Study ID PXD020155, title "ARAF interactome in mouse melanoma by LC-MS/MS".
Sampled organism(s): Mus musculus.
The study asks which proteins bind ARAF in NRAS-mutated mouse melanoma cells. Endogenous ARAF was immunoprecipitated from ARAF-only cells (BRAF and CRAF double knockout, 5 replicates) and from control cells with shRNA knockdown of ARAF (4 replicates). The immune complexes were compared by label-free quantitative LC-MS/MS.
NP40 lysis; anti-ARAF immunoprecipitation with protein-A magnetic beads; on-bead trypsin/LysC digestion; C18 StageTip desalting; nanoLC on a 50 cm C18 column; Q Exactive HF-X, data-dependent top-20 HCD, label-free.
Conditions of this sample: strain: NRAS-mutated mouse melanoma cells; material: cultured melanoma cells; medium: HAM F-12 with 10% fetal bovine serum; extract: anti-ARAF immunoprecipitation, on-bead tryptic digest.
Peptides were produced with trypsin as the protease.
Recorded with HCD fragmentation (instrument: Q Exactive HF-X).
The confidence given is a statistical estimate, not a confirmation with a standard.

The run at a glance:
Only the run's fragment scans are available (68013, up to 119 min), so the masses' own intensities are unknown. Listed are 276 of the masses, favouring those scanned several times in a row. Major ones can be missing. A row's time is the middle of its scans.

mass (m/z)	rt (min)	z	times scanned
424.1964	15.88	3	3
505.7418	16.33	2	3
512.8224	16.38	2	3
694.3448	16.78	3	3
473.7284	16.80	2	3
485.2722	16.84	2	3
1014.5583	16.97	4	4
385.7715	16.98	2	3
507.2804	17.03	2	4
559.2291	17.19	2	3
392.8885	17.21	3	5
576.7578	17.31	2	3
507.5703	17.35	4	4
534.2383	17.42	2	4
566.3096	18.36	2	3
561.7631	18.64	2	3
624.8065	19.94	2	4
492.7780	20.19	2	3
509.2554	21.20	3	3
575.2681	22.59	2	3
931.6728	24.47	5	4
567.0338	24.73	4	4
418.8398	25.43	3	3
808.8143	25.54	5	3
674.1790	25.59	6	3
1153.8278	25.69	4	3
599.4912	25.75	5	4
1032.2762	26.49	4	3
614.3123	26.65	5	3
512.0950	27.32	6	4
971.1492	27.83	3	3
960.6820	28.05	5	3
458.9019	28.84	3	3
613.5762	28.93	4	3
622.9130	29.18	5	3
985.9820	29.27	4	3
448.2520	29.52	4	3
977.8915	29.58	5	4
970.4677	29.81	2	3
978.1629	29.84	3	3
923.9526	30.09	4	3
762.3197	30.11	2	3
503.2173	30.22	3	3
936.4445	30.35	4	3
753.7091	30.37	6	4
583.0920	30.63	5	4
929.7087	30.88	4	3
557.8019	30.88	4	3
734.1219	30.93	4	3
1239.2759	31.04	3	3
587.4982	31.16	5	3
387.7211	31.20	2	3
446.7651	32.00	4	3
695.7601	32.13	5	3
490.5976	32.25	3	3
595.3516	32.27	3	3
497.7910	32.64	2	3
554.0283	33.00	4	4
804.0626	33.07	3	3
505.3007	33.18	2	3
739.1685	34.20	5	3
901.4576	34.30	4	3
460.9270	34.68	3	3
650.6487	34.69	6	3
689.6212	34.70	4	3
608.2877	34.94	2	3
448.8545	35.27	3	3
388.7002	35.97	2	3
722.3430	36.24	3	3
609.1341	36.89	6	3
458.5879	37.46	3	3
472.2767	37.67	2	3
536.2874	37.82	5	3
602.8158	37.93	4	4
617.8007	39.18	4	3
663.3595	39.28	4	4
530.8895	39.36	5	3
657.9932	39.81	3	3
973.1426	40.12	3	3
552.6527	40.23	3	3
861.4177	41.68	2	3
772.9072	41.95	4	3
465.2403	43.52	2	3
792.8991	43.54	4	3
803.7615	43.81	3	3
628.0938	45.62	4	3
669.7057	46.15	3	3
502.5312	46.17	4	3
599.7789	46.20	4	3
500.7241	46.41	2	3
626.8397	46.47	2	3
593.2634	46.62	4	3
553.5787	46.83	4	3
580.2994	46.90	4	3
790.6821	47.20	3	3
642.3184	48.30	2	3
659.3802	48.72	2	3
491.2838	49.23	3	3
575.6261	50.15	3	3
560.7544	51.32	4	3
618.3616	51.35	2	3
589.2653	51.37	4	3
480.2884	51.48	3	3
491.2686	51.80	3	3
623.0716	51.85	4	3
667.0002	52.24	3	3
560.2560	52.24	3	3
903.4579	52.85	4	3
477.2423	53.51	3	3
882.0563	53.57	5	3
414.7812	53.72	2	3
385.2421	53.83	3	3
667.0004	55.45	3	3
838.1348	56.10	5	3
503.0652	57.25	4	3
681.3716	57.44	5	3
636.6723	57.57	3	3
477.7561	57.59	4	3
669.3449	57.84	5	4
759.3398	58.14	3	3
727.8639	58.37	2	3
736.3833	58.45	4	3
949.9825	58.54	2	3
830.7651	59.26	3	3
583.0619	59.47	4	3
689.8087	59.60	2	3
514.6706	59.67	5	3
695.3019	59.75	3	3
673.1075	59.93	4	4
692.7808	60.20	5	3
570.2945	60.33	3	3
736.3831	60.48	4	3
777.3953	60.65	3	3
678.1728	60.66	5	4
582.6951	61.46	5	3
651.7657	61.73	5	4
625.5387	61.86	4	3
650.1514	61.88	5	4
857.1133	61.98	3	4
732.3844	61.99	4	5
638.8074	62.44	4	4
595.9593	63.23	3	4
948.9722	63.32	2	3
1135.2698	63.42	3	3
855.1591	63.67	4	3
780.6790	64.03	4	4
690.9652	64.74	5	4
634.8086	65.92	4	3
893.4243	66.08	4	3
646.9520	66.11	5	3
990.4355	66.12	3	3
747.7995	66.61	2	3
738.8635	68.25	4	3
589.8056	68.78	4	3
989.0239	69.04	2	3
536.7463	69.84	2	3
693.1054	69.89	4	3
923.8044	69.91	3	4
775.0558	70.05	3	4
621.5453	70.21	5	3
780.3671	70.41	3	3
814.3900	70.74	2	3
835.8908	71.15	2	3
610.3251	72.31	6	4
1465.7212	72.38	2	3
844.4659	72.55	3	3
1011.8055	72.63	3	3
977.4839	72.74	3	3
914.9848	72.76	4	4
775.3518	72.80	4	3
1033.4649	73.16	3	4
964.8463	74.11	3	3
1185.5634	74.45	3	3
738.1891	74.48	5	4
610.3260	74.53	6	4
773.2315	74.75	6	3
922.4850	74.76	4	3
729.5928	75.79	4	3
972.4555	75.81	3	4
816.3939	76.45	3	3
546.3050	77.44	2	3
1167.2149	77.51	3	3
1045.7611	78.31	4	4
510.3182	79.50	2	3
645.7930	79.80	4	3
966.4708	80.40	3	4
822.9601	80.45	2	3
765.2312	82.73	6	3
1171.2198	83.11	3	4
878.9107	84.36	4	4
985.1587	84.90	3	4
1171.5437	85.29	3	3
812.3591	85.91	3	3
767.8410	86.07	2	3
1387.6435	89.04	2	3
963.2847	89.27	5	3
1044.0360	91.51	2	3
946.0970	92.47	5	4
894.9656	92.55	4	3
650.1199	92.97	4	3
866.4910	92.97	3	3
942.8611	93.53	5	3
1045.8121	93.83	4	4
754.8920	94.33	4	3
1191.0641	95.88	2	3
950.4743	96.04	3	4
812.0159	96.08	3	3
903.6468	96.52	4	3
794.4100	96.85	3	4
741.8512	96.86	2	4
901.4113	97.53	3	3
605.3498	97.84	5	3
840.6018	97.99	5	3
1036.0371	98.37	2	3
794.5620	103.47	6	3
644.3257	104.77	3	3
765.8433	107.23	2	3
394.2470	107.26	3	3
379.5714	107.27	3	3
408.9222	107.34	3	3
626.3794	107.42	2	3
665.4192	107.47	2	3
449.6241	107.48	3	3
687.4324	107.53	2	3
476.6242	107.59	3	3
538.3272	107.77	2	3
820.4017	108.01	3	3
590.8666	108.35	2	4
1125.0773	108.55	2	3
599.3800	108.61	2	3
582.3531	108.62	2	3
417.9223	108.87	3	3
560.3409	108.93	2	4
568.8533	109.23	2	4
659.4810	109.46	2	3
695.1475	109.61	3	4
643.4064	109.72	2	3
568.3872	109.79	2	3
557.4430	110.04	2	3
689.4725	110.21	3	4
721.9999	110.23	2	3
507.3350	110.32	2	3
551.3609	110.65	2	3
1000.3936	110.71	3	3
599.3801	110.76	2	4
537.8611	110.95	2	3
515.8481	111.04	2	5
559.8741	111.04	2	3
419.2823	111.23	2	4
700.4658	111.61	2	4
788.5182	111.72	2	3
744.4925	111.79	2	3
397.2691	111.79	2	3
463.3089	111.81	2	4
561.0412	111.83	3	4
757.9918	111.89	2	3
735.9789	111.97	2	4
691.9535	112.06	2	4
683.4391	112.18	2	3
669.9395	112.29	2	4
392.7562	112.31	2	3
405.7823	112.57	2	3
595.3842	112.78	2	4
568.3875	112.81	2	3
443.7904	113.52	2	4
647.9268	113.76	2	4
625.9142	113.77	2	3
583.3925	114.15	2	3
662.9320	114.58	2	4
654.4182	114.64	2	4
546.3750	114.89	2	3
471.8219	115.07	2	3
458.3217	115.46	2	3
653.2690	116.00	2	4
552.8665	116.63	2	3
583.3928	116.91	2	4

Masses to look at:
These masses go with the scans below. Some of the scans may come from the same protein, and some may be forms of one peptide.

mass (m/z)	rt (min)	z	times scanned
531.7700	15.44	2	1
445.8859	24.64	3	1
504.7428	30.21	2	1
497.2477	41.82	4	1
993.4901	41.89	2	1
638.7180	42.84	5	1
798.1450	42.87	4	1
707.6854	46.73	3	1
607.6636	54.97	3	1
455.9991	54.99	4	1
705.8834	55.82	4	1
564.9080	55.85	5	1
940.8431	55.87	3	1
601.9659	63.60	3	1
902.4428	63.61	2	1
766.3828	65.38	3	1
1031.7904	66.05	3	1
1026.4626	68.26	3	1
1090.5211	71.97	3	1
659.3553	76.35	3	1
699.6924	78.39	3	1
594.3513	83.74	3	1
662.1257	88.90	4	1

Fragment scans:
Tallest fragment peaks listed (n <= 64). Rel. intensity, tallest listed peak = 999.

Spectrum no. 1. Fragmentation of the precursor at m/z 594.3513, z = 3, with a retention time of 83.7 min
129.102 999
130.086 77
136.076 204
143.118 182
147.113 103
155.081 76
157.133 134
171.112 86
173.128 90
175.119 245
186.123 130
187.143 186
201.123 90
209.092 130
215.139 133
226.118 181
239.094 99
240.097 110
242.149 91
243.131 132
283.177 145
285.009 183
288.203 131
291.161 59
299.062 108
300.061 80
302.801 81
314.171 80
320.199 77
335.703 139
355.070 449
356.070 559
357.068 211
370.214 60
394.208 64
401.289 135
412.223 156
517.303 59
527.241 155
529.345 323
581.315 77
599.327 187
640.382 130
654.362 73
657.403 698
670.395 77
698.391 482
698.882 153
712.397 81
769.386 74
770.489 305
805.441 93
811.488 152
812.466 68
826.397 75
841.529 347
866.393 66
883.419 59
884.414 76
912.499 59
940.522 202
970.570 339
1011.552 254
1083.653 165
Fragment annotation: y(1) (175.119), y(2) (288.203), y(3) (401.289), y(4) (529.345), y(5) (657.403), y(6) (770.489), y(7) (841.529), y(8) (970.570), y(9) (1083.653), b(3) (370.214), b(5) (599.327), b(6) (698.391), b(7) (811.488), b(8) (940.522), b(9) (1011.552), y(5)-NH3 (640.382), b(5)-H2O (581.315), b(5)-H2O^2+ (291.161), a(2) (186.123), a(6) (670.395), int(TV-CO) (173.128), int(TV) (201.123), int(LQ) (242.149), int(LEA) (314.171)
Best hit: VNRQTVLEALQQLIR, probability 0.99
Protein: Ubiquitin carboxyl-terminal hydrolase BAP1 (Bap1, Q99PU7)

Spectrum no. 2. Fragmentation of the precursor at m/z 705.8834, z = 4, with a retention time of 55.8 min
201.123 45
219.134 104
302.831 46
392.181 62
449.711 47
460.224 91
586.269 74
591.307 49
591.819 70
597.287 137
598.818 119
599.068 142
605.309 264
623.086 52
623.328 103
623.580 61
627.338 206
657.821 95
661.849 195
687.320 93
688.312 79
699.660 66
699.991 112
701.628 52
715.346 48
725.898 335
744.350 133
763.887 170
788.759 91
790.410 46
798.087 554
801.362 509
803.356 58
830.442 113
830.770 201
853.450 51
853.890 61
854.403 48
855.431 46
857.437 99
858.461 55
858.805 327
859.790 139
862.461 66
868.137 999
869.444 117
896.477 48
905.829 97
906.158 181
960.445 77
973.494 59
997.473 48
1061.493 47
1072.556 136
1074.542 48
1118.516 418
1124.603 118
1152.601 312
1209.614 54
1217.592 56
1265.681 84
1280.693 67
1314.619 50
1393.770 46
Fragment annotation: y(2) (219.134), y(8) (858.461), b(9) (973.494), b(10) (1072.556), b(11) (1209.614), b(11)^2+ (605.309), b(12)^2+ (661.849), b(13)^2+ (725.898), b(22)^3+ (798.087), b(23)^3+ (830.442), b(24)^3+ (868.137), b(25)^3+ (905.829), y(2)-H2O (201.123), y(23)-NH3^2+ (1265.681), b(6)-H2O (623.328), b(21)-NH3^2+ (1152.601), precursor-NH3^4+ (701.628), b(23)^3+ 13C (830.770), b(25)^3+ 13C (906.158)
Best hit: SVSRNPFANVHLKPTVTNDRSAPLLS, probability 0.90
Protein: BAR/IMD domain-containing adapter protein 2 (Baiap2, Q8BKX1)

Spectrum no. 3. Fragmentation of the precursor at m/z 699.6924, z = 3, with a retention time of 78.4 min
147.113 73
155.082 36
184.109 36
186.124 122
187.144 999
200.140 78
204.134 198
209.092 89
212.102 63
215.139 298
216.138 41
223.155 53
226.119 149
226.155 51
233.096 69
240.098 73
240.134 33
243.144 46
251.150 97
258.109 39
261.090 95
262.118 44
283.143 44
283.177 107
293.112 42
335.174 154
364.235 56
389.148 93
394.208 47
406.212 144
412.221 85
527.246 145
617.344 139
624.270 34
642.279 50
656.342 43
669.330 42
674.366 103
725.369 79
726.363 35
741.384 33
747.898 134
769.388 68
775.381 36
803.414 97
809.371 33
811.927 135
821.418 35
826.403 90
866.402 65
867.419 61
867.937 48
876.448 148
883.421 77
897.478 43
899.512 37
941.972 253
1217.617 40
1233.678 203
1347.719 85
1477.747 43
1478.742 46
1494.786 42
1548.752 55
Fragment annotation: y(1) (147.113), y(2) (204.134), y(3) (335.174), y(4) (406.212), y(11) (1233.678), y(11)^2+ (617.344), y(12) (1347.719), y(12)^2+ (674.366), y(13) (1494.786), y(13)^2+ (747.898), y(14)^2+ (811.927), y(15)^2+ (876.448), y(16)^2+ (941.972), b(2) (215.139), y(2)-H2O (186.124), y(14)-NH3^2+ (803.414), y(15)-NH3^2+ (867.937), a(2) (187.144), int(NP-CO) (184.109), int(NP) (212.102), int(ME-CO) (233.096), int(EQ-H2O) (240.098), int(EQ) (258.109), int(ME) (261.090), int(FN) (262.118), int(MEQ) (389.148), int(NPSL) (412.221)
Best hit: TIMEQFNPSLRNFIAMGK, probability 0.99
Protein: BAR/IMD domain-containing adapter protein 2 (Baiap2, Q8BKX1)

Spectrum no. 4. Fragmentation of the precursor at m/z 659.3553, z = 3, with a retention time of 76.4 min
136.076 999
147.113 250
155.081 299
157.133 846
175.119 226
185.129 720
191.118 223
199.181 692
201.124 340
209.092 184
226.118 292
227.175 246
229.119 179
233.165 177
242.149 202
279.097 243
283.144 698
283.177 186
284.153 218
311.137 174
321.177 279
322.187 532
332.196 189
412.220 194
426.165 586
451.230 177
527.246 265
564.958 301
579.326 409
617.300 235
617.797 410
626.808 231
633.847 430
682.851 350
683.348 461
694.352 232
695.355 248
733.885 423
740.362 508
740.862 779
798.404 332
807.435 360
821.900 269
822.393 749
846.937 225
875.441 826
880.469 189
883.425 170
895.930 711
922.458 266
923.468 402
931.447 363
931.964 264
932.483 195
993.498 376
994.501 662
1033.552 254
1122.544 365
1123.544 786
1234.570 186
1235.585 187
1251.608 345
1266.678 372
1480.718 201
Fragment annotation: y(1) (147.113), y(3) (321.177), y(11) (1266.678), y(11)^2+ (633.847), y(13)^2+ (733.885), y(14)^2+ (798.404), y(15)^2+ (846.937), y(15)^3+ (564.958), y(16)^2+ (875.441), b(2) (227.175), b(8) (807.435), y(17)-NH3^2+ (923.468), a(2) (199.181)
Best hit: ILGPEAEPAFRFIVDSSK, probability 0.90
Protein: Probable glutathione peroxidase 8 (Gpx8, Q9D7B7)
Looks chimeric with: LAFYDLQEADLDKEFR (3+, m/z 658.33): y(1) (175.119), b(2) (185.129), y(2) (322.187), b(3) (332.196), y(3) (451.230), y(4) (579.326), y(5) (694.352), y(7) (922.458), y(8) (993.498), y(9) (1122.544)

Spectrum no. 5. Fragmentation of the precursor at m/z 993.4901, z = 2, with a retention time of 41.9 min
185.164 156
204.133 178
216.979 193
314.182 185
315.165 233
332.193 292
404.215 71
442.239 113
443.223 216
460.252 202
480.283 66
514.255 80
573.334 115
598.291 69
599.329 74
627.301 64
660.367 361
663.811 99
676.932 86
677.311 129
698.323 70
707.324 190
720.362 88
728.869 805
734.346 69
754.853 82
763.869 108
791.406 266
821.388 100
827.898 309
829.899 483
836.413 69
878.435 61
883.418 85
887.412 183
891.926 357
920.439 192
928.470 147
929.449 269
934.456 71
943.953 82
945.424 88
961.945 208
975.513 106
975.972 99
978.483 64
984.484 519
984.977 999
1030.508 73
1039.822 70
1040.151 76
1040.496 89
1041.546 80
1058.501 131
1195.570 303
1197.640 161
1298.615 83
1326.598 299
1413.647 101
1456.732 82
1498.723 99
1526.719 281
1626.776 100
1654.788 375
Fragment annotation: y(2) (204.133), y(3) (332.193), y(4) (460.252), y(5) (573.334), y(6) (660.367), y(7) (791.406), y(8) (928.470), y(9) (1041.546), y(10) (1197.640), y(10)^2+ (599.329), y(13) (1456.732), y(13)^2+ (728.869), y(15)^2+ (829.899), y(16)^2+ (887.412), y(17)^2+ (943.953), b(9) (945.424), b(10) (1058.501), b(11) (1195.570), b(11)^2+ (598.291), b(12) (1326.598), b(12)^2+ (663.811), b(13) (1413.647), b(13)^2+ (707.324), b(14) (1526.719), b(14)^2+ (763.869), b(15) (1654.788), b(15)^2+ (827.898), b(16)^2+ (891.926), b(17)^2+ (920.439), y(3)-H2O (314.182), y(3)-NH3 (315.165), y(4)-H2O (442.239), y(4)-NH3 (443.223), y(13)-NH3^2+ (720.362), y(15)-NH3^2+ (821.388), b(10)-H2O (1040.496), b(13)-H2O^2+ (698.323), b(14)-H2O^2+ (754.853), b(16)-NH3^2+ (883.418), a(2) (185.164), a(12) (1298.615), a(14) (1498.723), precursor-H2O^2+ (984.484), precursor-NH3^2+ (984.977)
Best hit: VLDSDGSDRLHMSLQQGK, probability 0.99
Protein: BAR/IMD domain-containing adapter protein 2 (Baiap2, Q8BKX1)

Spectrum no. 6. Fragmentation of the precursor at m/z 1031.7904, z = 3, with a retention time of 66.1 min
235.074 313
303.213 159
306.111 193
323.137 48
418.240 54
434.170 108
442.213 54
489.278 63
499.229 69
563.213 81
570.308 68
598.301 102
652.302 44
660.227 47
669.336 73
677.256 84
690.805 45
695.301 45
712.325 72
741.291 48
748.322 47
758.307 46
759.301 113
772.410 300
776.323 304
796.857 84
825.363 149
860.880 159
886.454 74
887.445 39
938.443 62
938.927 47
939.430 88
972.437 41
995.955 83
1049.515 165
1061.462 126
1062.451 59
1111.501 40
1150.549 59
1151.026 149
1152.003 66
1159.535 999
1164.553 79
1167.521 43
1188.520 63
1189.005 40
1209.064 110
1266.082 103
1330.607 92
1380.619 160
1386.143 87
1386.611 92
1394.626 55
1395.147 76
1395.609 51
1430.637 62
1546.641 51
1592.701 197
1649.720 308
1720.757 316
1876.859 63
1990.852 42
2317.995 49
Fragment annotation: y(2) (303.213), y(3) (418.240), y(4) (489.278), y(6) (772.410), y(7) (886.454), y(8) (1049.515), y(9) (1164.553), y(11) (1380.619), y(11)^2+ (690.805), y(12)^2+ (748.322), y(13) (1592.701), y(13)^2+ (796.857), y(14) (1649.720), y(14)^2+ (825.363), y(15) (1720.757), y(15)^2+ (860.880), y(17) (1876.859), y(17)^2+ (938.927), y(18)^2+ (995.955), y(19)^2+ (1061.462), y(21)^2+ (1159.535), y(22)^2+ (1209.064), y(23)^2+ (1266.082), y(24)^2+ (1330.607), y(25)^2+ (1394.626), b(2) (235.074), b(3) (306.111), b(4) (434.170), b(5) (563.213), b(6) (677.256), b(7) (776.323), b(9) (972.437), y(21)-NH3^2+ (1151.026), b(6)-NH3 (660.227), b(7)-CH4SO (712.325), b(7)-H2O (758.307), b(7)-NH3 (759.301), int(PVMN) (442.213), int(PVMNGV) (598.301), y(17)^2+ 13C (939.430)
Best hit: M[Oxidation]SAQENVPVMNGVAGPDSEDYNPWADRK, probability 0.99
Protein: BAR/IMD domain-containing adapter protein 2 (Baiap2, Q8BKX1)

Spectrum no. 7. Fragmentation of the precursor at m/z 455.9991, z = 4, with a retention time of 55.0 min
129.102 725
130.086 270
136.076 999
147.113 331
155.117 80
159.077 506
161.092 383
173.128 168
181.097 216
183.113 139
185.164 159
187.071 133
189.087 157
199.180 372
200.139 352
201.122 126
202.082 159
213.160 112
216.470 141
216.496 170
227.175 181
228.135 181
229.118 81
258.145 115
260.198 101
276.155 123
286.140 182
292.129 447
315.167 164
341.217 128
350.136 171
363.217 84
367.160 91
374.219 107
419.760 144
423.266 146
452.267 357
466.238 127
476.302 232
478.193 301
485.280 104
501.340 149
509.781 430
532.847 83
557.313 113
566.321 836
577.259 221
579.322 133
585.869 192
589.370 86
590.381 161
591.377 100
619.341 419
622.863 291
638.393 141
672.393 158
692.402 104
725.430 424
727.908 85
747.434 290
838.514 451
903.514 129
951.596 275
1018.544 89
Fragment annotation: y(1) (147.113), y(2) (276.155), y(6) (619.341), y(7) (747.434), y(7)^2+ (374.219), y(9)^2+ (452.267), y(10) (1018.544), y(10)^2+ (509.781), y(11)^2+ (566.321), y(12)^2+ (622.863), y(13)^2+ (672.393), b(2) (187.071), b(3) (350.136), b(4) (478.193), b(5) (577.259), y(1)-H2O (129.102), y(1)-NH3 (130.086), y(2)-H2O (258.145), y(11)-H2O^2+ (557.313), y(14)-NH3^2+ (727.908), a(2) (159.077), int(VI-CO) (185.164), int(IL-CO) (199.180), int(QV-CO) (200.139), int(LD-CO) (201.122), int(VI) (213.160), int(IL) (227.175), int(QV) (228.135), int(LD) (229.118), int(LDG) (286.140), int(YQ) (292.129), int(QVI) (341.217), imm(Y) (136.076)
Best hit: DAYQVILDGVKGGTKEK, probability 0.99
Protein: Apoptosis inhibitor 5 (Api5, O35841)
Looks chimeric with: TSNLLLSHAGILK (3+, m/z 456.27): b(2) (189.087), y(2) (260.198), y(5) (501.340), y(7) (725.430), y(8) (838.514), y(9) (951.596)

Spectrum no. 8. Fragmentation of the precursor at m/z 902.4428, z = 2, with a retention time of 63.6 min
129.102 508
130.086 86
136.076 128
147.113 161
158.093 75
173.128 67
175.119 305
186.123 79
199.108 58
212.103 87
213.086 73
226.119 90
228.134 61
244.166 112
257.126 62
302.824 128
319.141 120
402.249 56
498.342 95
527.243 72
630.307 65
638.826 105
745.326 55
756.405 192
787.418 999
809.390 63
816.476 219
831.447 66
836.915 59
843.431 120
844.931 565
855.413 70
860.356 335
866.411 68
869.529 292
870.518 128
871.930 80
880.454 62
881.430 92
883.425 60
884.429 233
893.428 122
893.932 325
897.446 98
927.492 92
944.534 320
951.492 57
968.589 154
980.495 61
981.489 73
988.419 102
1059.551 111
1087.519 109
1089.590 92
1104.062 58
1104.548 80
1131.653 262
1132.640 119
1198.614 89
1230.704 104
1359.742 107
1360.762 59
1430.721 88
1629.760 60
Fragment annotation: y(1) (175.119), y(3) (402.249), y(7) (816.476), y(8) (944.534), y(9) (1059.551), y(13)^2+ (787.418), y(14)^2+ (844.931), b(6) (745.326), b(7) (860.356), b(8) (988.419), b(14) (1629.760), y(1)-NH3 (158.093), y(8)-NH3 (927.492), y(10)-NH3 (1198.614), precursor-H2O^2+ (893.428), precursor-NH3^2+ (893.932), int(QP) (226.119), int(NI) (228.134)
Best hit: DDMNIRDQPFGIQVR, probability 0.99
Protein: Corepressor interacting with RBPJ 1 (Cir1, Q9DA19)

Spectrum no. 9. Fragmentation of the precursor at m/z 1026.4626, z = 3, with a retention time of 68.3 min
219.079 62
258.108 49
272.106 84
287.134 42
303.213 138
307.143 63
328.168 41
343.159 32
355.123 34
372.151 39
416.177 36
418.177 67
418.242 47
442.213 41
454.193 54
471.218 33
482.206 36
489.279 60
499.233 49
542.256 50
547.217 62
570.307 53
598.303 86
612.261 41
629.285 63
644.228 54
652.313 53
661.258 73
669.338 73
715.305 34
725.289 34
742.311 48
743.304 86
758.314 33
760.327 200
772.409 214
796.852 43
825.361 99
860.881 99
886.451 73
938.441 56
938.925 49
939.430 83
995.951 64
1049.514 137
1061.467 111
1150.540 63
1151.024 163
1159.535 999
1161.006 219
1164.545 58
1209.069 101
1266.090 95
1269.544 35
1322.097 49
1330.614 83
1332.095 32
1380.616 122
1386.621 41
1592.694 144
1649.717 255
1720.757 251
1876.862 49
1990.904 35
Against scan 6, this peptide measures about 15.98 Da lighter. The peaks in common include scan 6's y(17), y(17)^2+, y(18)^2+, y(19)^2+, y(21)^2+, y(22)^2+, y(23)^2+ and y(24)^2+. Moved by the same mass: scan 6's b(4) to 418.177, b(5) to 547.217, b(6) to 661.258, b(7) to 760.327.
Fragment annotation: y(2) (303.213), y(3) (418.242), y(4) (489.279), y(6) (772.409), y(7) (886.451), y(8) (1049.514), y(9) (1164.545), y(11) (1380.616), y(13) (1592.694), y(13)^2+ (796.852), y(14) (1649.717), y(14)^2+ (825.361), y(15) (1720.757), y(15)^2+ (860.881), y(17) (1876.862), y(17)^2+ (938.925), y(18) (1990.904), y(18)^2+ (995.951), y(19)^2+ (1061.467), y(21)^2+ (1159.535), y(22)^2+ (1209.069), y(23)^2+ (1266.090), y(24)^2+ (1330.614), b(2) (219.079), b(4) (418.177), b(5) (547.217), b(6) (661.258), b(7) (760.327), y(21)-NH3^2+ (1151.024), y(24)-NH3^2+ (1322.097), b(3)-H2O (272.106), b(6)-NH3 (644.228), b(7)-H2O (742.311), b(7)-NH3 (743.304), b(9)-H2O (938.441), b(9)-NH3 (939.430), int(QE) (258.108), int(SAQ) (287.134), int(PVM) (328.168), int(ENV) (343.159), int(QEN) (372.151), int(SAQE) (416.177), int(PVMN) (442.213), int(QENV) (471.218), int(PVMNG) (499.233), int(PVMNGV) (598.303)
Best hit: MSAQENVPVMNGVAGPDSEDYNPWADRK, probability 0.99
Protein: BAR/IMD domain-containing adapter protein 2 (Baiap2, Q8BKX1)

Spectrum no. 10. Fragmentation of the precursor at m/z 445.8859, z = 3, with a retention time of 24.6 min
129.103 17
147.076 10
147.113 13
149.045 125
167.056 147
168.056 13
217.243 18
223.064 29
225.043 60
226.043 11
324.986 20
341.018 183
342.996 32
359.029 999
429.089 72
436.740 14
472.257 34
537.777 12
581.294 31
Fragment annotation: y(8)^2+ (436.740), y(9)^2+ (472.257), y(10)^2+ (537.777), y(11)^2+ (581.294), a(2) (147.076)
Best hit: SSSMAAGLERNGR, probability 0.90
Protein: BAR/IMD domain-containing adapter protein 2 (Baiap2, Q8BKX1)

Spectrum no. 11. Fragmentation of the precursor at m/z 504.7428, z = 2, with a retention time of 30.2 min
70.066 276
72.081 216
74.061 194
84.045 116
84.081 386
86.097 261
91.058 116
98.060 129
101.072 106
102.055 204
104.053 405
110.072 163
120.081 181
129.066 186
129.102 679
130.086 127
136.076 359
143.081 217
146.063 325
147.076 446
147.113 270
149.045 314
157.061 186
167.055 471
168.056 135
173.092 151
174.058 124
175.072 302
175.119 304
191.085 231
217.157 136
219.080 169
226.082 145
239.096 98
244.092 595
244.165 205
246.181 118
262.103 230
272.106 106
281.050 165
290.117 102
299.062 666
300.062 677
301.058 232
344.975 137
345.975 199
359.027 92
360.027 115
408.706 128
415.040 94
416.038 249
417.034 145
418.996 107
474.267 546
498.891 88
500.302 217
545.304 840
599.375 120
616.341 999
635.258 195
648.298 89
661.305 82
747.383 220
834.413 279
Fragment annotation: y(1) (175.119), y(4) (474.267), y(5) (545.304), y(6) (616.341), y(7) (747.383), y(8) (834.413), b(2) (175.072), b(3) (262.103), y(8)-H2O^2+ (408.706), b(2)-H2O (157.061), b(3)-H2O (244.092), a(2) (147.076), int(SMA-H2O) (272.106), int(SMA) (290.117), imm(E-H2O) (84.045), imm(L/I) (86.097), imm(E) (102.055), imm(M) (104.053)
Best hit: SSSMAAGLER, probability 0.99
Protein: BAR/IMD domain-containing adapter protein 2 (Baiap2, Q8BKX1)

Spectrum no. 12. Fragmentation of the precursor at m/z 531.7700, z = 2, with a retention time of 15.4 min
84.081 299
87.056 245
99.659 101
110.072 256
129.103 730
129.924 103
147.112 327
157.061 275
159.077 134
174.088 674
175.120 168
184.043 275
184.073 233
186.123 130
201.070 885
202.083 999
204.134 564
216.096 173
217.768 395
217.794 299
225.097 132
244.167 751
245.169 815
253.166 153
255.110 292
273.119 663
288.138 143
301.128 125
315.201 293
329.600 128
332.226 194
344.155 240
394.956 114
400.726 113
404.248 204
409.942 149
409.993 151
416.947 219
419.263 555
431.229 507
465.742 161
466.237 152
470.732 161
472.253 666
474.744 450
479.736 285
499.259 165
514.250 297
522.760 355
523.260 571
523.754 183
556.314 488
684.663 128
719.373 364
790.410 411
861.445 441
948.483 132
Fragment annotation: y(1) (147.112), y(2) (204.134), y(3) (332.226), y(4) (419.263), y(5) (556.314), y(6) (719.373), y(7) (790.410), y(8) (861.445), y(8)^2+ (431.229), y(9) (948.483), y(9)^2+ (474.744), b(2) (202.083), b(3) (273.119), b(4) (344.155), y(2)-H2O (186.123), y(3)-NH3 (315.201), y(9)-H2O^2+ (465.742), y(9)-NH3^2+ (466.237), b(2)-H2O (184.073), b(3)-H2O (255.110), a(1) (87.056), a(2) (174.088), precursor-H2O^2+ (522.760), precursor-NH3^2+ (523.260), int(SA) (159.077), int(HS) (225.097), int(YH) (301.128), imm(K-NH3) (84.081), imm(H) (110.072)
Best hit: NSAAYHSKGK, probability 0.99
Protein: BAR/IMD domain-containing adapter protein 2 (Baiap2, Q8BKX1)

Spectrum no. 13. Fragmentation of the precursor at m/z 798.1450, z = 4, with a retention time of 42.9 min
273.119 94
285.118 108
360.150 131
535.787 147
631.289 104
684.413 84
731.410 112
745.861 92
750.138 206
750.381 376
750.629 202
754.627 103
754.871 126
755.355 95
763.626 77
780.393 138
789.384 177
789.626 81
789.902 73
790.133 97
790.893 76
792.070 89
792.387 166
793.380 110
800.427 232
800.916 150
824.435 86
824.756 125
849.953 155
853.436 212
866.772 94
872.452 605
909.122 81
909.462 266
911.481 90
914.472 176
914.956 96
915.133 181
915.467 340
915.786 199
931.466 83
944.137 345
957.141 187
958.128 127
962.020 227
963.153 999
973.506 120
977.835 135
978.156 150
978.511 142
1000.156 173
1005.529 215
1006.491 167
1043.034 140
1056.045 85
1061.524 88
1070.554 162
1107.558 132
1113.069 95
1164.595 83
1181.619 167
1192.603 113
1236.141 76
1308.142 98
Fragment annotation: y(6) (684.413), y(14)^2+ (800.427), y(15)^2+ (849.953), y(16)^2+ (914.472), y(17)^2+ (978.511), y(18)^2+ (1043.034), y(19)^2+ (1107.558), y(21)^2+ (1192.603), y(22)^2+ (1236.141), y(22)^3+ (824.435), y(23)^3+ (853.436), y(24)^2+ (1308.142), y(24)^3+ (872.452), y(25)^3+ (915.133), y(26)^3+ (944.137), y(27)^3+ (963.153), y(28)^4+ (754.627), b(4) (360.150), b(3)-H2O (285.118), int(SQG) (273.119), y(28)^4+ 13C (754.871), y(25)^3+ 13C (915.467)
Best hit: SSQGSQGSSGLEEKEVVEVTESRDKPGLNR, probability 0.90
Protein: Ubiquitin carboxyl-terminal hydrolase BAP1 (Bap1, Q99PU7)

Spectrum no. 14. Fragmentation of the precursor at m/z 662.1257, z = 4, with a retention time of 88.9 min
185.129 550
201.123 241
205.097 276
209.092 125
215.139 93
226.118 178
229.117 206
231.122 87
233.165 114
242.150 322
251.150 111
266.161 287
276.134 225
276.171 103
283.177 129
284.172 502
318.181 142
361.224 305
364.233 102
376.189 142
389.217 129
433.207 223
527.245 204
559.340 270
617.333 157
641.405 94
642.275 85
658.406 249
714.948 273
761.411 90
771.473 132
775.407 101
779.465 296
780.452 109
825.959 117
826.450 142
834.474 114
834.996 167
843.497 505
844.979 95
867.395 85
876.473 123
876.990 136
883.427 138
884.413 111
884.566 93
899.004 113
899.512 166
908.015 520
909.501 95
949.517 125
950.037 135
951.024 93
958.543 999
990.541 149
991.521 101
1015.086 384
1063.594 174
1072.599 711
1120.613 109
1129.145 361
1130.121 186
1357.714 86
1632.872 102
Fragment annotation: y(2) (284.172), y(4) (559.340), y(5) (658.406), y(7) (884.566), y(10)^2+ (641.405), y(11)^2+ (714.948), y(12)^2+ (779.465), y(13)^2+ (843.497), y(14)^2+ (908.015), y(15)^2+ (958.543), y(16)^2+ (1015.086), y(17)^2+ (1072.599), y(18)^2+ (1129.145), b(2) (185.129), b(3) (242.150), b(4) (389.217), b(6) (617.333), y(2)-H2O (266.161), y(13)-NH3^2+ (834.996), y(14)-H2O^2+ (899.004), y(14)-NH3^2+ (899.512), y(15)-NH3^2+ (950.037), y(17)-H2O^2+ (1063.594), y(18)-NH3^2+ (1120.613), a(4) (361.224), int(LD-CO) (201.123), int(GF) (205.097), int(LT) (215.139), int(LD) (229.117), int(AGF) (276.134), int(FK) (276.171), int(GFL) (318.181), int(FLD) (376.189), int(GFLD) (433.207)
Best hit: LAGFLDLTEQEFRIQLLVFKHK, probability 0.99
Protein: Eukaryotic translation initiation factor 3 subunit L (Eif3l, Q8QZY1)

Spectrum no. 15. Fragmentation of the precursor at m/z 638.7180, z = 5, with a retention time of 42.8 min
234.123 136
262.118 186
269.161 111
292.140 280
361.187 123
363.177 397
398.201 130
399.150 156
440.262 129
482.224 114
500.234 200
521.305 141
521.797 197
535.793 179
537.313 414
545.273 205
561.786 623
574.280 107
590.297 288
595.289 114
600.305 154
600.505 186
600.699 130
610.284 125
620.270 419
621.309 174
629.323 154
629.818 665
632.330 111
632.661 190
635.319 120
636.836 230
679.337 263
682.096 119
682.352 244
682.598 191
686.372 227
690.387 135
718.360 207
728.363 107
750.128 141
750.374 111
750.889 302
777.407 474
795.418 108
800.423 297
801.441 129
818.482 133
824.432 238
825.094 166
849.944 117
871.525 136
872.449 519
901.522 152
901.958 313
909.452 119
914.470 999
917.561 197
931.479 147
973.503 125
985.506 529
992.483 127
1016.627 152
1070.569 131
The same neutral mass as scan 13, in a different charge state and at about the same time. Shared peaks include that scan's y(14)^2+, y(15)^2+, y(16)^2+, y(22)^3+ and y(24)^3+.
Fragment annotation: y(9)^2+ (521.797), y(11)^2+ (636.836), y(12)^2+ (686.372), y(13)^2+ (750.889), y(14)^2+ (800.423), y(15)^2+ (849.944), y(16)^2+ (914.470), y(21)^3+ (795.418), y(22)^3+ (824.432), y(24)^3+ (872.449), y(29)^5+ (621.309), precursor-NH3^5+ (635.319), int(DKPG) (398.201)
Best hit: SSQGSQGSSGLEEKEVVEVTESRDKPGLNR, probability 0.90
Protein: Ubiquitin carboxyl-terminal hydrolase BAP1 (Bap1, Q99PU7)

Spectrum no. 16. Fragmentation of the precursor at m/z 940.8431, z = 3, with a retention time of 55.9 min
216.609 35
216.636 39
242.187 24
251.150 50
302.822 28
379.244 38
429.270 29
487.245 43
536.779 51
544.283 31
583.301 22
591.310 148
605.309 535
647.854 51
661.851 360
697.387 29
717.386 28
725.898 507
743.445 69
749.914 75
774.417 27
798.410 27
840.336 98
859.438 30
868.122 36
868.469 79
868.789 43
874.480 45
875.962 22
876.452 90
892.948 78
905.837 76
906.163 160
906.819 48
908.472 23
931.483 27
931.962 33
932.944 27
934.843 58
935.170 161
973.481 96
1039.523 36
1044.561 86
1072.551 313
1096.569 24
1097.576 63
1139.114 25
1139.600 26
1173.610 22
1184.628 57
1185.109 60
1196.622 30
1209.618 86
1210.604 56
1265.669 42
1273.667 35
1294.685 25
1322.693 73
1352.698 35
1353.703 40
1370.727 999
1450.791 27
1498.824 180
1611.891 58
Same neutral mass as scan 2, at another charge and at about the same time. Recurring here: that scan's b(9), b(10), b(11), b(11)^2+, b(12)^2+ and b(13)^2+.
Fragment annotation: y(4) (429.270), y(7) (743.445), y(12) (1273.667), y(13) (1370.727), y(14) (1498.824), y(14)^2+ (749.914), y(15) (1611.891), y(21)^2+ (1139.114), b(5) (544.283), b(8) (859.438), b(9) (973.481), b(9)^2+ (487.245), b(10) (1072.551), b(10)^2+ (536.779), b(11) (1209.618), b(11)^2+ (605.309), b(12) (1322.693), b(12)^2+ (661.851), b(13) (1450.791), b(13)^2+ (725.898), b(14)^2+ (774.417), b(16)^2+ (874.480), b(22)^2+ (1196.622), y(13)-H2O (1352.698), y(13)-NH3 (1353.703), y(23)-NH3^2+ (1265.669), b(13)-NH3^2+ (717.386), a(10) (1044.561), precursor-H2O^3+ (934.843), precursor-NH3^3+ (935.170), int(LK) (242.187), int(HL) (251.150), int(HLK) (379.244)
Best hit: SVSRNPFANVHLKPTVTNDRSAPLLS, probability 0.90
Protein: BAR/IMD domain-containing adapter protein 2 (Baiap2, Q8BKX1)

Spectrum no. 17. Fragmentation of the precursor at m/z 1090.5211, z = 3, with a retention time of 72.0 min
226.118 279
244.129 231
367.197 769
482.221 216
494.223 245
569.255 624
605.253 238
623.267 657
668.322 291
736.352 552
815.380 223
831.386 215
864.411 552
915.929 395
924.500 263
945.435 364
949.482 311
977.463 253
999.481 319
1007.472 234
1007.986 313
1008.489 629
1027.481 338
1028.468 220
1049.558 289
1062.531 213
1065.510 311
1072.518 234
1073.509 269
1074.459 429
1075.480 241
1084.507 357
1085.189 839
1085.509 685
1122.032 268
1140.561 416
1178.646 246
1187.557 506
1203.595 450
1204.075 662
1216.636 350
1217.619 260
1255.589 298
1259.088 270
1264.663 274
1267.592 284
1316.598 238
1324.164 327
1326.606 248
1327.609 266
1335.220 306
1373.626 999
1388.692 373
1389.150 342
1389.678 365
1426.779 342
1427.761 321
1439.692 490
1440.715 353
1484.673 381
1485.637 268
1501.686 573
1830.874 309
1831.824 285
Fragment annotation: y(3) (367.197), y(4) (482.221), y(5) (569.255), y(6) (668.322), y(7) (831.386), y(8) (945.435), y(9) (1074.459), y(10) (1187.557), y(11) (1316.598), y(12) (1373.626), y(13) (1501.686), y(14)^2+ (815.380), y(16) (1830.874), y(16)^2+ (915.929), y(18)^2+ (1007.986), y(19)^2+ (1065.510), y(20)^2+ (1122.032), y(21)^2+ (1203.595), y(22)^2+ (1267.592), y(23)^2+ (1324.164), y(24)^2+ (1388.692), b(4) (494.223), b(5) (623.267), b(6) (736.352), b(7) (864.411), b(8) (1027.481), b(9) (1140.561), b(10) (1255.589), b(11) (1326.606), b(12) (1439.692), b(17)^2+ (977.463), y(13)-NH3 (1484.673), y(18)-NH3^2+ (999.481), y(22)-NH3^2+ (1259.088), b(5)-H2O (605.253), precursor-H2O^3+ (1084.507), int(DK) (244.129), y(18)^2+ 13C (1008.489), b(11) 13C (1327.609)
Best hit: YSDKELQYIDAISNKQGELENYVSDGYK, probability 0.99
Protein: BAR/IMD domain-containing adapter protein 2 (Baiap2, Q8BKX1)

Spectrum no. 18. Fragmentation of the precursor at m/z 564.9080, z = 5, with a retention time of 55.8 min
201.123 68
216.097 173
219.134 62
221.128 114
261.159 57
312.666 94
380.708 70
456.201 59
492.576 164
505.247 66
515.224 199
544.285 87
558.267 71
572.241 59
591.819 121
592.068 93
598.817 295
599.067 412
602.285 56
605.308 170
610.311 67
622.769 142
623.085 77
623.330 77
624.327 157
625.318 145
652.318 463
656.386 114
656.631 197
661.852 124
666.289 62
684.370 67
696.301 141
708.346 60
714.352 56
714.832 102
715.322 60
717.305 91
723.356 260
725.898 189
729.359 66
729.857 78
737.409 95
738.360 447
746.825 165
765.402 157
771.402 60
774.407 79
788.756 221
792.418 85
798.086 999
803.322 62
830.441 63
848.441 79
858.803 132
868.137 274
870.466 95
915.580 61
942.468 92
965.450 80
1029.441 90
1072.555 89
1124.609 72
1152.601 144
Same neutral mass as scan 2, in a different charge state and at about the same time. Recurring here: that scan's b(10), b(11)^2+, b(12)^2+, b(13)^2+, b(22)^3+, b(23)^3+, b(24)^3+ and y(2).
Fragment annotation: y(2) (219.134), b(5) (544.285), b(10) (1072.555), b(11)^2+ (605.308), b(12)^2+ (661.852), b(13)^2+ (725.898), b(21)^3+ (774.407), b(22)^3+ (798.086), b(23)^3+ (830.441), b(24)^3+ (868.137), y(2)-H2O (201.123), b(6)-H2O (623.330), b(21)-NH3^2+ (1152.601)
Best hit: SVSRNPFANVHLKPTVTNDRSAPLLS, probability 0.90
Protein: BAR/IMD domain-containing adapter protein 2 (Baiap2, Q8BKX1)
Looks chimeric with: SRGFGFITFTNPEHASDAM[Oxidation]R (4+, m/z 565.02): b(6) (652.318), y(6) (666.289), b(7) (765.402), y(9) (1029.441)

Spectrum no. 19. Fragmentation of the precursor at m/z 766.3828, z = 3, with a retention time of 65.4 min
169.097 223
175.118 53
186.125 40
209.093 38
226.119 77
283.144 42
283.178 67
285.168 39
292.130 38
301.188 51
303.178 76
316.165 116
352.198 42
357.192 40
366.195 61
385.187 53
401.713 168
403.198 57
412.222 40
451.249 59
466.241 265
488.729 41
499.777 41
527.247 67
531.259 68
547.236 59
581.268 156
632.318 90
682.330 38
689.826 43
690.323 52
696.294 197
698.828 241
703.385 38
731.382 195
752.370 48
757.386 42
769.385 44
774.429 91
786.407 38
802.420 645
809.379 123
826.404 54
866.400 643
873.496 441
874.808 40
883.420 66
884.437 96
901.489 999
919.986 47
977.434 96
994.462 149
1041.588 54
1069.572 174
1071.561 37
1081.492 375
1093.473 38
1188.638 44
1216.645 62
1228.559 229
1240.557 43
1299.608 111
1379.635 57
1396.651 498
Fragment annotation: y(1) (175.118), y(3) (303.178), y(4) (466.241), y(5) (581.268), y(6) (696.294), y(7) (809.379), y(8) (866.400), y(9) (994.462), y(10) (1081.492), y(11) (1228.559), y(12) (1299.608), y(13) (1396.651), y(13)^2+ (698.828), b(2) (285.168), b(5) (632.318), b(6) (731.382), b(6)^2+ (366.195), b(7) (802.420), b(7)^2+ (401.713), b(8) (901.489), b(8)^2+ (451.249), b(9)^2+ (499.777), b(10) (1069.572), b(11) (1216.645), y(9)-NH3 (977.434), y(9)-H2O^2+ (488.729), y(13)-NH3 (1379.635), y(13)-H2O^2+ (689.826), b(6)-H2O^2+ (357.192), a(6) (703.385), a(7) (774.429), a(8) (873.496), a(10) (1041.588), int(PA) (169.097), int(YGA) (292.130), int(PAF) (316.165), int(PAFS) (403.198), int(PAFSQ) (531.259), y(13)-H2O^2+ 13C (690.323)
Best hit: QRPYSVAVPAFSQGLDDYGAR, probability 0.98
Protein: BAR/IMD domain-containing adapter protein 2 (Baiap2, Q8BKX1)

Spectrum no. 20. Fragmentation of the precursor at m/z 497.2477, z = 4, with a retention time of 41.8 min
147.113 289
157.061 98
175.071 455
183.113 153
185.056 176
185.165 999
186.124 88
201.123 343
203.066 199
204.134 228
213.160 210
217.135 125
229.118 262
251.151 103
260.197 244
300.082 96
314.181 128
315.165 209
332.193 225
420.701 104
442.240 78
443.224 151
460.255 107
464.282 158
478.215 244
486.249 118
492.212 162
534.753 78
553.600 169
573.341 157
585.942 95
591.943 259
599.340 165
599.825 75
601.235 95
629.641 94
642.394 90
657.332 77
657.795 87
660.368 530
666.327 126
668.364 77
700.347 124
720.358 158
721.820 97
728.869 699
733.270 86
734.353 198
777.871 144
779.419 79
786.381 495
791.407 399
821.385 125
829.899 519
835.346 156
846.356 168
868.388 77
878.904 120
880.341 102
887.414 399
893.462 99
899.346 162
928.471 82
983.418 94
The same neutral mass as scan 5, in a different charge state and at about the same time. Recurring here: that scan's y(4), y(5), y(6), y(7), y(8), y(13)^2+, y(15)^2+ and y(16)^2+.
Fragment annotation: y(1) (147.113), y(2) (204.134), y(3) (332.193), y(4) (460.255), y(5) (573.341), y(6) (660.368), y(7) (791.407), y(8) (928.471), y(13)^2+ (728.869), y(13)^3+ (486.249), y(14)^2+ (786.381), y(15)^2+ (829.899), y(15)^3+ (553.600), y(16)^2+ (887.414), y(16)^3+ (591.943), y(17)^3+ (629.641), b(2) (213.160), y(2)-H2O (186.124), y(3)-H2O (314.181), y(3)-NH3 (315.165), y(4)-H2O (442.240), y(4)-NH3 (443.224), y(13)-NH3^2+ (720.358), y(14)-NH3^2+ (777.871), y(15)-NH3^2+ (821.385), y(16)-NH3^2+ (878.904), a(2) (185.165), int(DS-CO) (175.071), int(SL-H2O) (183.113), int(DS-H2O) (185.056), int(SL) (201.123), int(DS) (203.066), int(LD) (229.118), int(LH) (251.151)
Best hit: VLDSDGSDRLHMSLQQGK, probability 0.99
Protein: BAR/IMD domain-containing adapter protein 2 (Baiap2, Q8BKX1)

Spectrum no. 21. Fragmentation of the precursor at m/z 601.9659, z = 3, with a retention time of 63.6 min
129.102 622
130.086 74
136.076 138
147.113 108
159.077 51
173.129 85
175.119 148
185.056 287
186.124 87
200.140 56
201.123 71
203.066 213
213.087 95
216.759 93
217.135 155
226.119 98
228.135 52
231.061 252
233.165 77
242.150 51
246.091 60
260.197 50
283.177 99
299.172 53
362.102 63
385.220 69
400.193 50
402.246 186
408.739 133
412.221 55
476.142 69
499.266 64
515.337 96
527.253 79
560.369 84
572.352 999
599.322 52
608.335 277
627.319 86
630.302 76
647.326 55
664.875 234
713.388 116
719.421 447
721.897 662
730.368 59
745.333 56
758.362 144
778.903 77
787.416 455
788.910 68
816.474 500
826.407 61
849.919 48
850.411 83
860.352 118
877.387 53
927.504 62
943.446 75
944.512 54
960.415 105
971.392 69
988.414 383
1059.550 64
Same neutral mass as scan 8, in a different charge state and at about the same time. Recurring here: scan 8's b(6), b(7), b(8), y(1), y(3), y(7), y(9) and y(13)^2+.
Fragment annotation: y(1) (175.119), y(3) (402.246), y(5) (572.352), y(6) (719.421), y(7) (816.474), y(7)^2+ (408.739), y(9) (1059.550), y(10)^2+ (608.335), y(11)^2+ (664.875), y(12)^2+ (721.897), y(13)^2+ (787.416), b(2) (231.061), b(3) (362.102), b(4) (476.142), b(6) (745.333), b(7) (860.352), b(8) (988.414), y(3)-NH3 (385.220), y(8)-NH3 (927.504), y(10)-H2O^2+ (599.322), y(12)-NH3^2+ (713.388), y(13)-NH3^2+ (778.903), b(8)-NH3 (971.392), a(2) (203.066), a(8) (960.415), int(NI-CO) (200.140), int(QP) (226.119), int(NI) (228.135), int(IQ) (242.150), int(MN) (246.091), int(GIQ) (299.172), int(RDQ) (400.193), int(NIRD) (499.266)
Best hit: DDMNIRDQPFGIQVR, probability 0.99
Protein: Corepressor interacting with RBPJ 1 (Cir1, Q9DA19)

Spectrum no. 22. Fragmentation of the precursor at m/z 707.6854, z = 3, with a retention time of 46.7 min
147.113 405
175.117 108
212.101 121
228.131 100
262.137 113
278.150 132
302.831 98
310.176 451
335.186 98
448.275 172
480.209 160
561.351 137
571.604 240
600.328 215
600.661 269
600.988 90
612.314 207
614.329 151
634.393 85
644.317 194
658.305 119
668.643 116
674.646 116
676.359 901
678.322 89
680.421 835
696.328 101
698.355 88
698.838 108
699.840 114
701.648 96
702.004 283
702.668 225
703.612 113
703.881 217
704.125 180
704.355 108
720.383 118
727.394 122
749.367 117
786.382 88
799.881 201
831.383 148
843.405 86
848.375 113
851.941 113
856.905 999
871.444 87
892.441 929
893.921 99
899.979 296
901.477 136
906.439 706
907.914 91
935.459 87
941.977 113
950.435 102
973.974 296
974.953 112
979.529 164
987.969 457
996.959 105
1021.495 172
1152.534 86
Fragment annotation: y(1) (147.113), y(2) (310.176), b(7) (831.383), b(13)^2+ (799.881), b(14)^2+ (856.905), b(15)^2+ (906.439), b(16)^2+ (987.969), b(5)-H2O^2+ (278.150), precursor-NH3^3+ (702.004)
Best hit: [Acetyl]-SLSRSEEMHRLTENVYK, probability 0.90
Protein: BAR/IMD domain-containing adapter protein 2 (Baiap2, Q8BKX1)

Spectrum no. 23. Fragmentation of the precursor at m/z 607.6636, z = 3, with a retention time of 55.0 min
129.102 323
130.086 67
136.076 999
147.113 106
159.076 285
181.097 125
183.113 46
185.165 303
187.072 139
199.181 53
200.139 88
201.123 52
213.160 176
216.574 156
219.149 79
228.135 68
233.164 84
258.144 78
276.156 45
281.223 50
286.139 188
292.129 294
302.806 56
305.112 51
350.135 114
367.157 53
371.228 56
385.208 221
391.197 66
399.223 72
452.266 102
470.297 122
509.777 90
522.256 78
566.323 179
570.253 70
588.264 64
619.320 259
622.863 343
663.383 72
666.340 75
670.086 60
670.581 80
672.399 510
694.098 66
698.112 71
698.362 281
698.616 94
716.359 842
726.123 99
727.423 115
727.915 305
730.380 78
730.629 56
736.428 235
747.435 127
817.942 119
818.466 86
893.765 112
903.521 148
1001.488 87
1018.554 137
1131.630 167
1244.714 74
The same neutral mass as scan 7, at another charge and at about the same time. Shared peaks include that scan's y(2), y(7), y(9)^2+, y(10), y(10)^2+, y(11)^2+, y(12)^2+ and y(13)^2+.
Fragment annotation: y(1) (147.113), y(2) (276.156), y(7) (747.435), y(9) (903.521), y(9)^2+ (452.266), y(10) (1018.554), y(10)^2+ (509.777), y(11) (1131.630), y(11)^2+ (566.323), y(12) (1244.714), y(12)^2+ (622.863), y(13)^2+ (672.399), y(14)^2+ (736.428), b(2) (187.072), b(3) (350.135), y(1)-H2O (129.102), y(1)-NH3 (130.086), y(2)-H2O (258.144), y(14)-H2O^2+ (727.423), y(14)-NH3^2+ (727.915), a(2) (159.076), int(VI-CO) (185.165), int(QV-CO) (200.139), int(VI) (213.160), int(QV) (228.135), int(LDG) (286.139), int(YQ) (292.129), int(LDGV) (385.208), int(YQV) (391.197), int(ILDG) (399.223), imm(Y) (136.076)
Best hit: DAYQVILDGVKGGTKEK, probability 0.99
Protein: Apoptosis inhibitor 5 (Api5, O35841)

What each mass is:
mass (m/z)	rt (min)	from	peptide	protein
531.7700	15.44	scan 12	NSAAYHSKGK	Baiap2
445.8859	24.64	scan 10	SSSMAAGLERNGR	Baiap2
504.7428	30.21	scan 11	SSSMAAGLER	Baiap2
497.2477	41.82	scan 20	VLDSDGSDRLHMSLQQGK	Baiap2
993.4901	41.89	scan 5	VLDSDGSDRLHMSLQQGK	Baiap2
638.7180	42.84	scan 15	SSQGSQGSSGLEEKEVVEVTESRDKPGLNR	Bap1
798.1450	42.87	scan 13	SSQGSQGSSGLEEKEVVEVTESRDKPGLNR	Bap1
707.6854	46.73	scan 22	[Acetyl]-SLSRSEEMHRLTENVYK	Baiap2
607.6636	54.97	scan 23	DAYQVILDGVKGGTKEK	Api5
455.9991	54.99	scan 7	DAYQVILDGVKGGTKEK	Api5
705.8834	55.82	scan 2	SVSRNPFANVHLKPTVTNDRSAPLLS	Baiap2
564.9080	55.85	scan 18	SVSRNPFANVHLKPTVTNDRSAPLLS	Baiap2
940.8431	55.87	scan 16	SVSRNPFANVHLKPTVTNDRSAPLLS	Baiap2
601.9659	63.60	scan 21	DDMNIRDQPFGIQVR	Cir1
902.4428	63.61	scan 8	DDMNIRDQPFGIQVR	Cir1
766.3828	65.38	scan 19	QRPYSVAVPAFSQGLDDYGAR	Baiap2
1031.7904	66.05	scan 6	M[Oxidation]SAQENVPVMNGVAGPDSEDYNPWADRK	Baiap2
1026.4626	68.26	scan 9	MSAQENVPVMNGVAGPDSEDYNPWADRK	Baiap2
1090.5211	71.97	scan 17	YSDKELQYIDAISNKQGELENYVSDGYK	Baiap2
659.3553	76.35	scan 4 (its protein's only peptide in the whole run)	ILGPEAEPAFRFIVDSSK	Gpx8 (rests on one peptide)
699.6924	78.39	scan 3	TIMEQFNPSLRNFIAMGK	Baiap2
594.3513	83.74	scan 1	VNRQTVLEALQQLIR	Bap1
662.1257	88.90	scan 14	LAGFLDLTEQEFRIQLLVFKHK	Eif3l

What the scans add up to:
- Scans 1, 13 and 15: 2 peptides of Ubiquitin carboxyl-terminal hydrolase BAP1 (Bap1, Q99PU7). These scans cover residues 250-264 and 587-616 of its 728 residues.
- Scans 2, 3, 5, 6, 9, 10, 11, 12, 16, 17, 18, 19, 20 and 22: 10 peptides of BAR/IMD domain-containing adapter protein 2 (Baiap2, Q8BKX1). These scans cover residues 2-36, 157-184, 207-216, 291-318, 365-377, 435-452 and 489-535 of its 535 residues.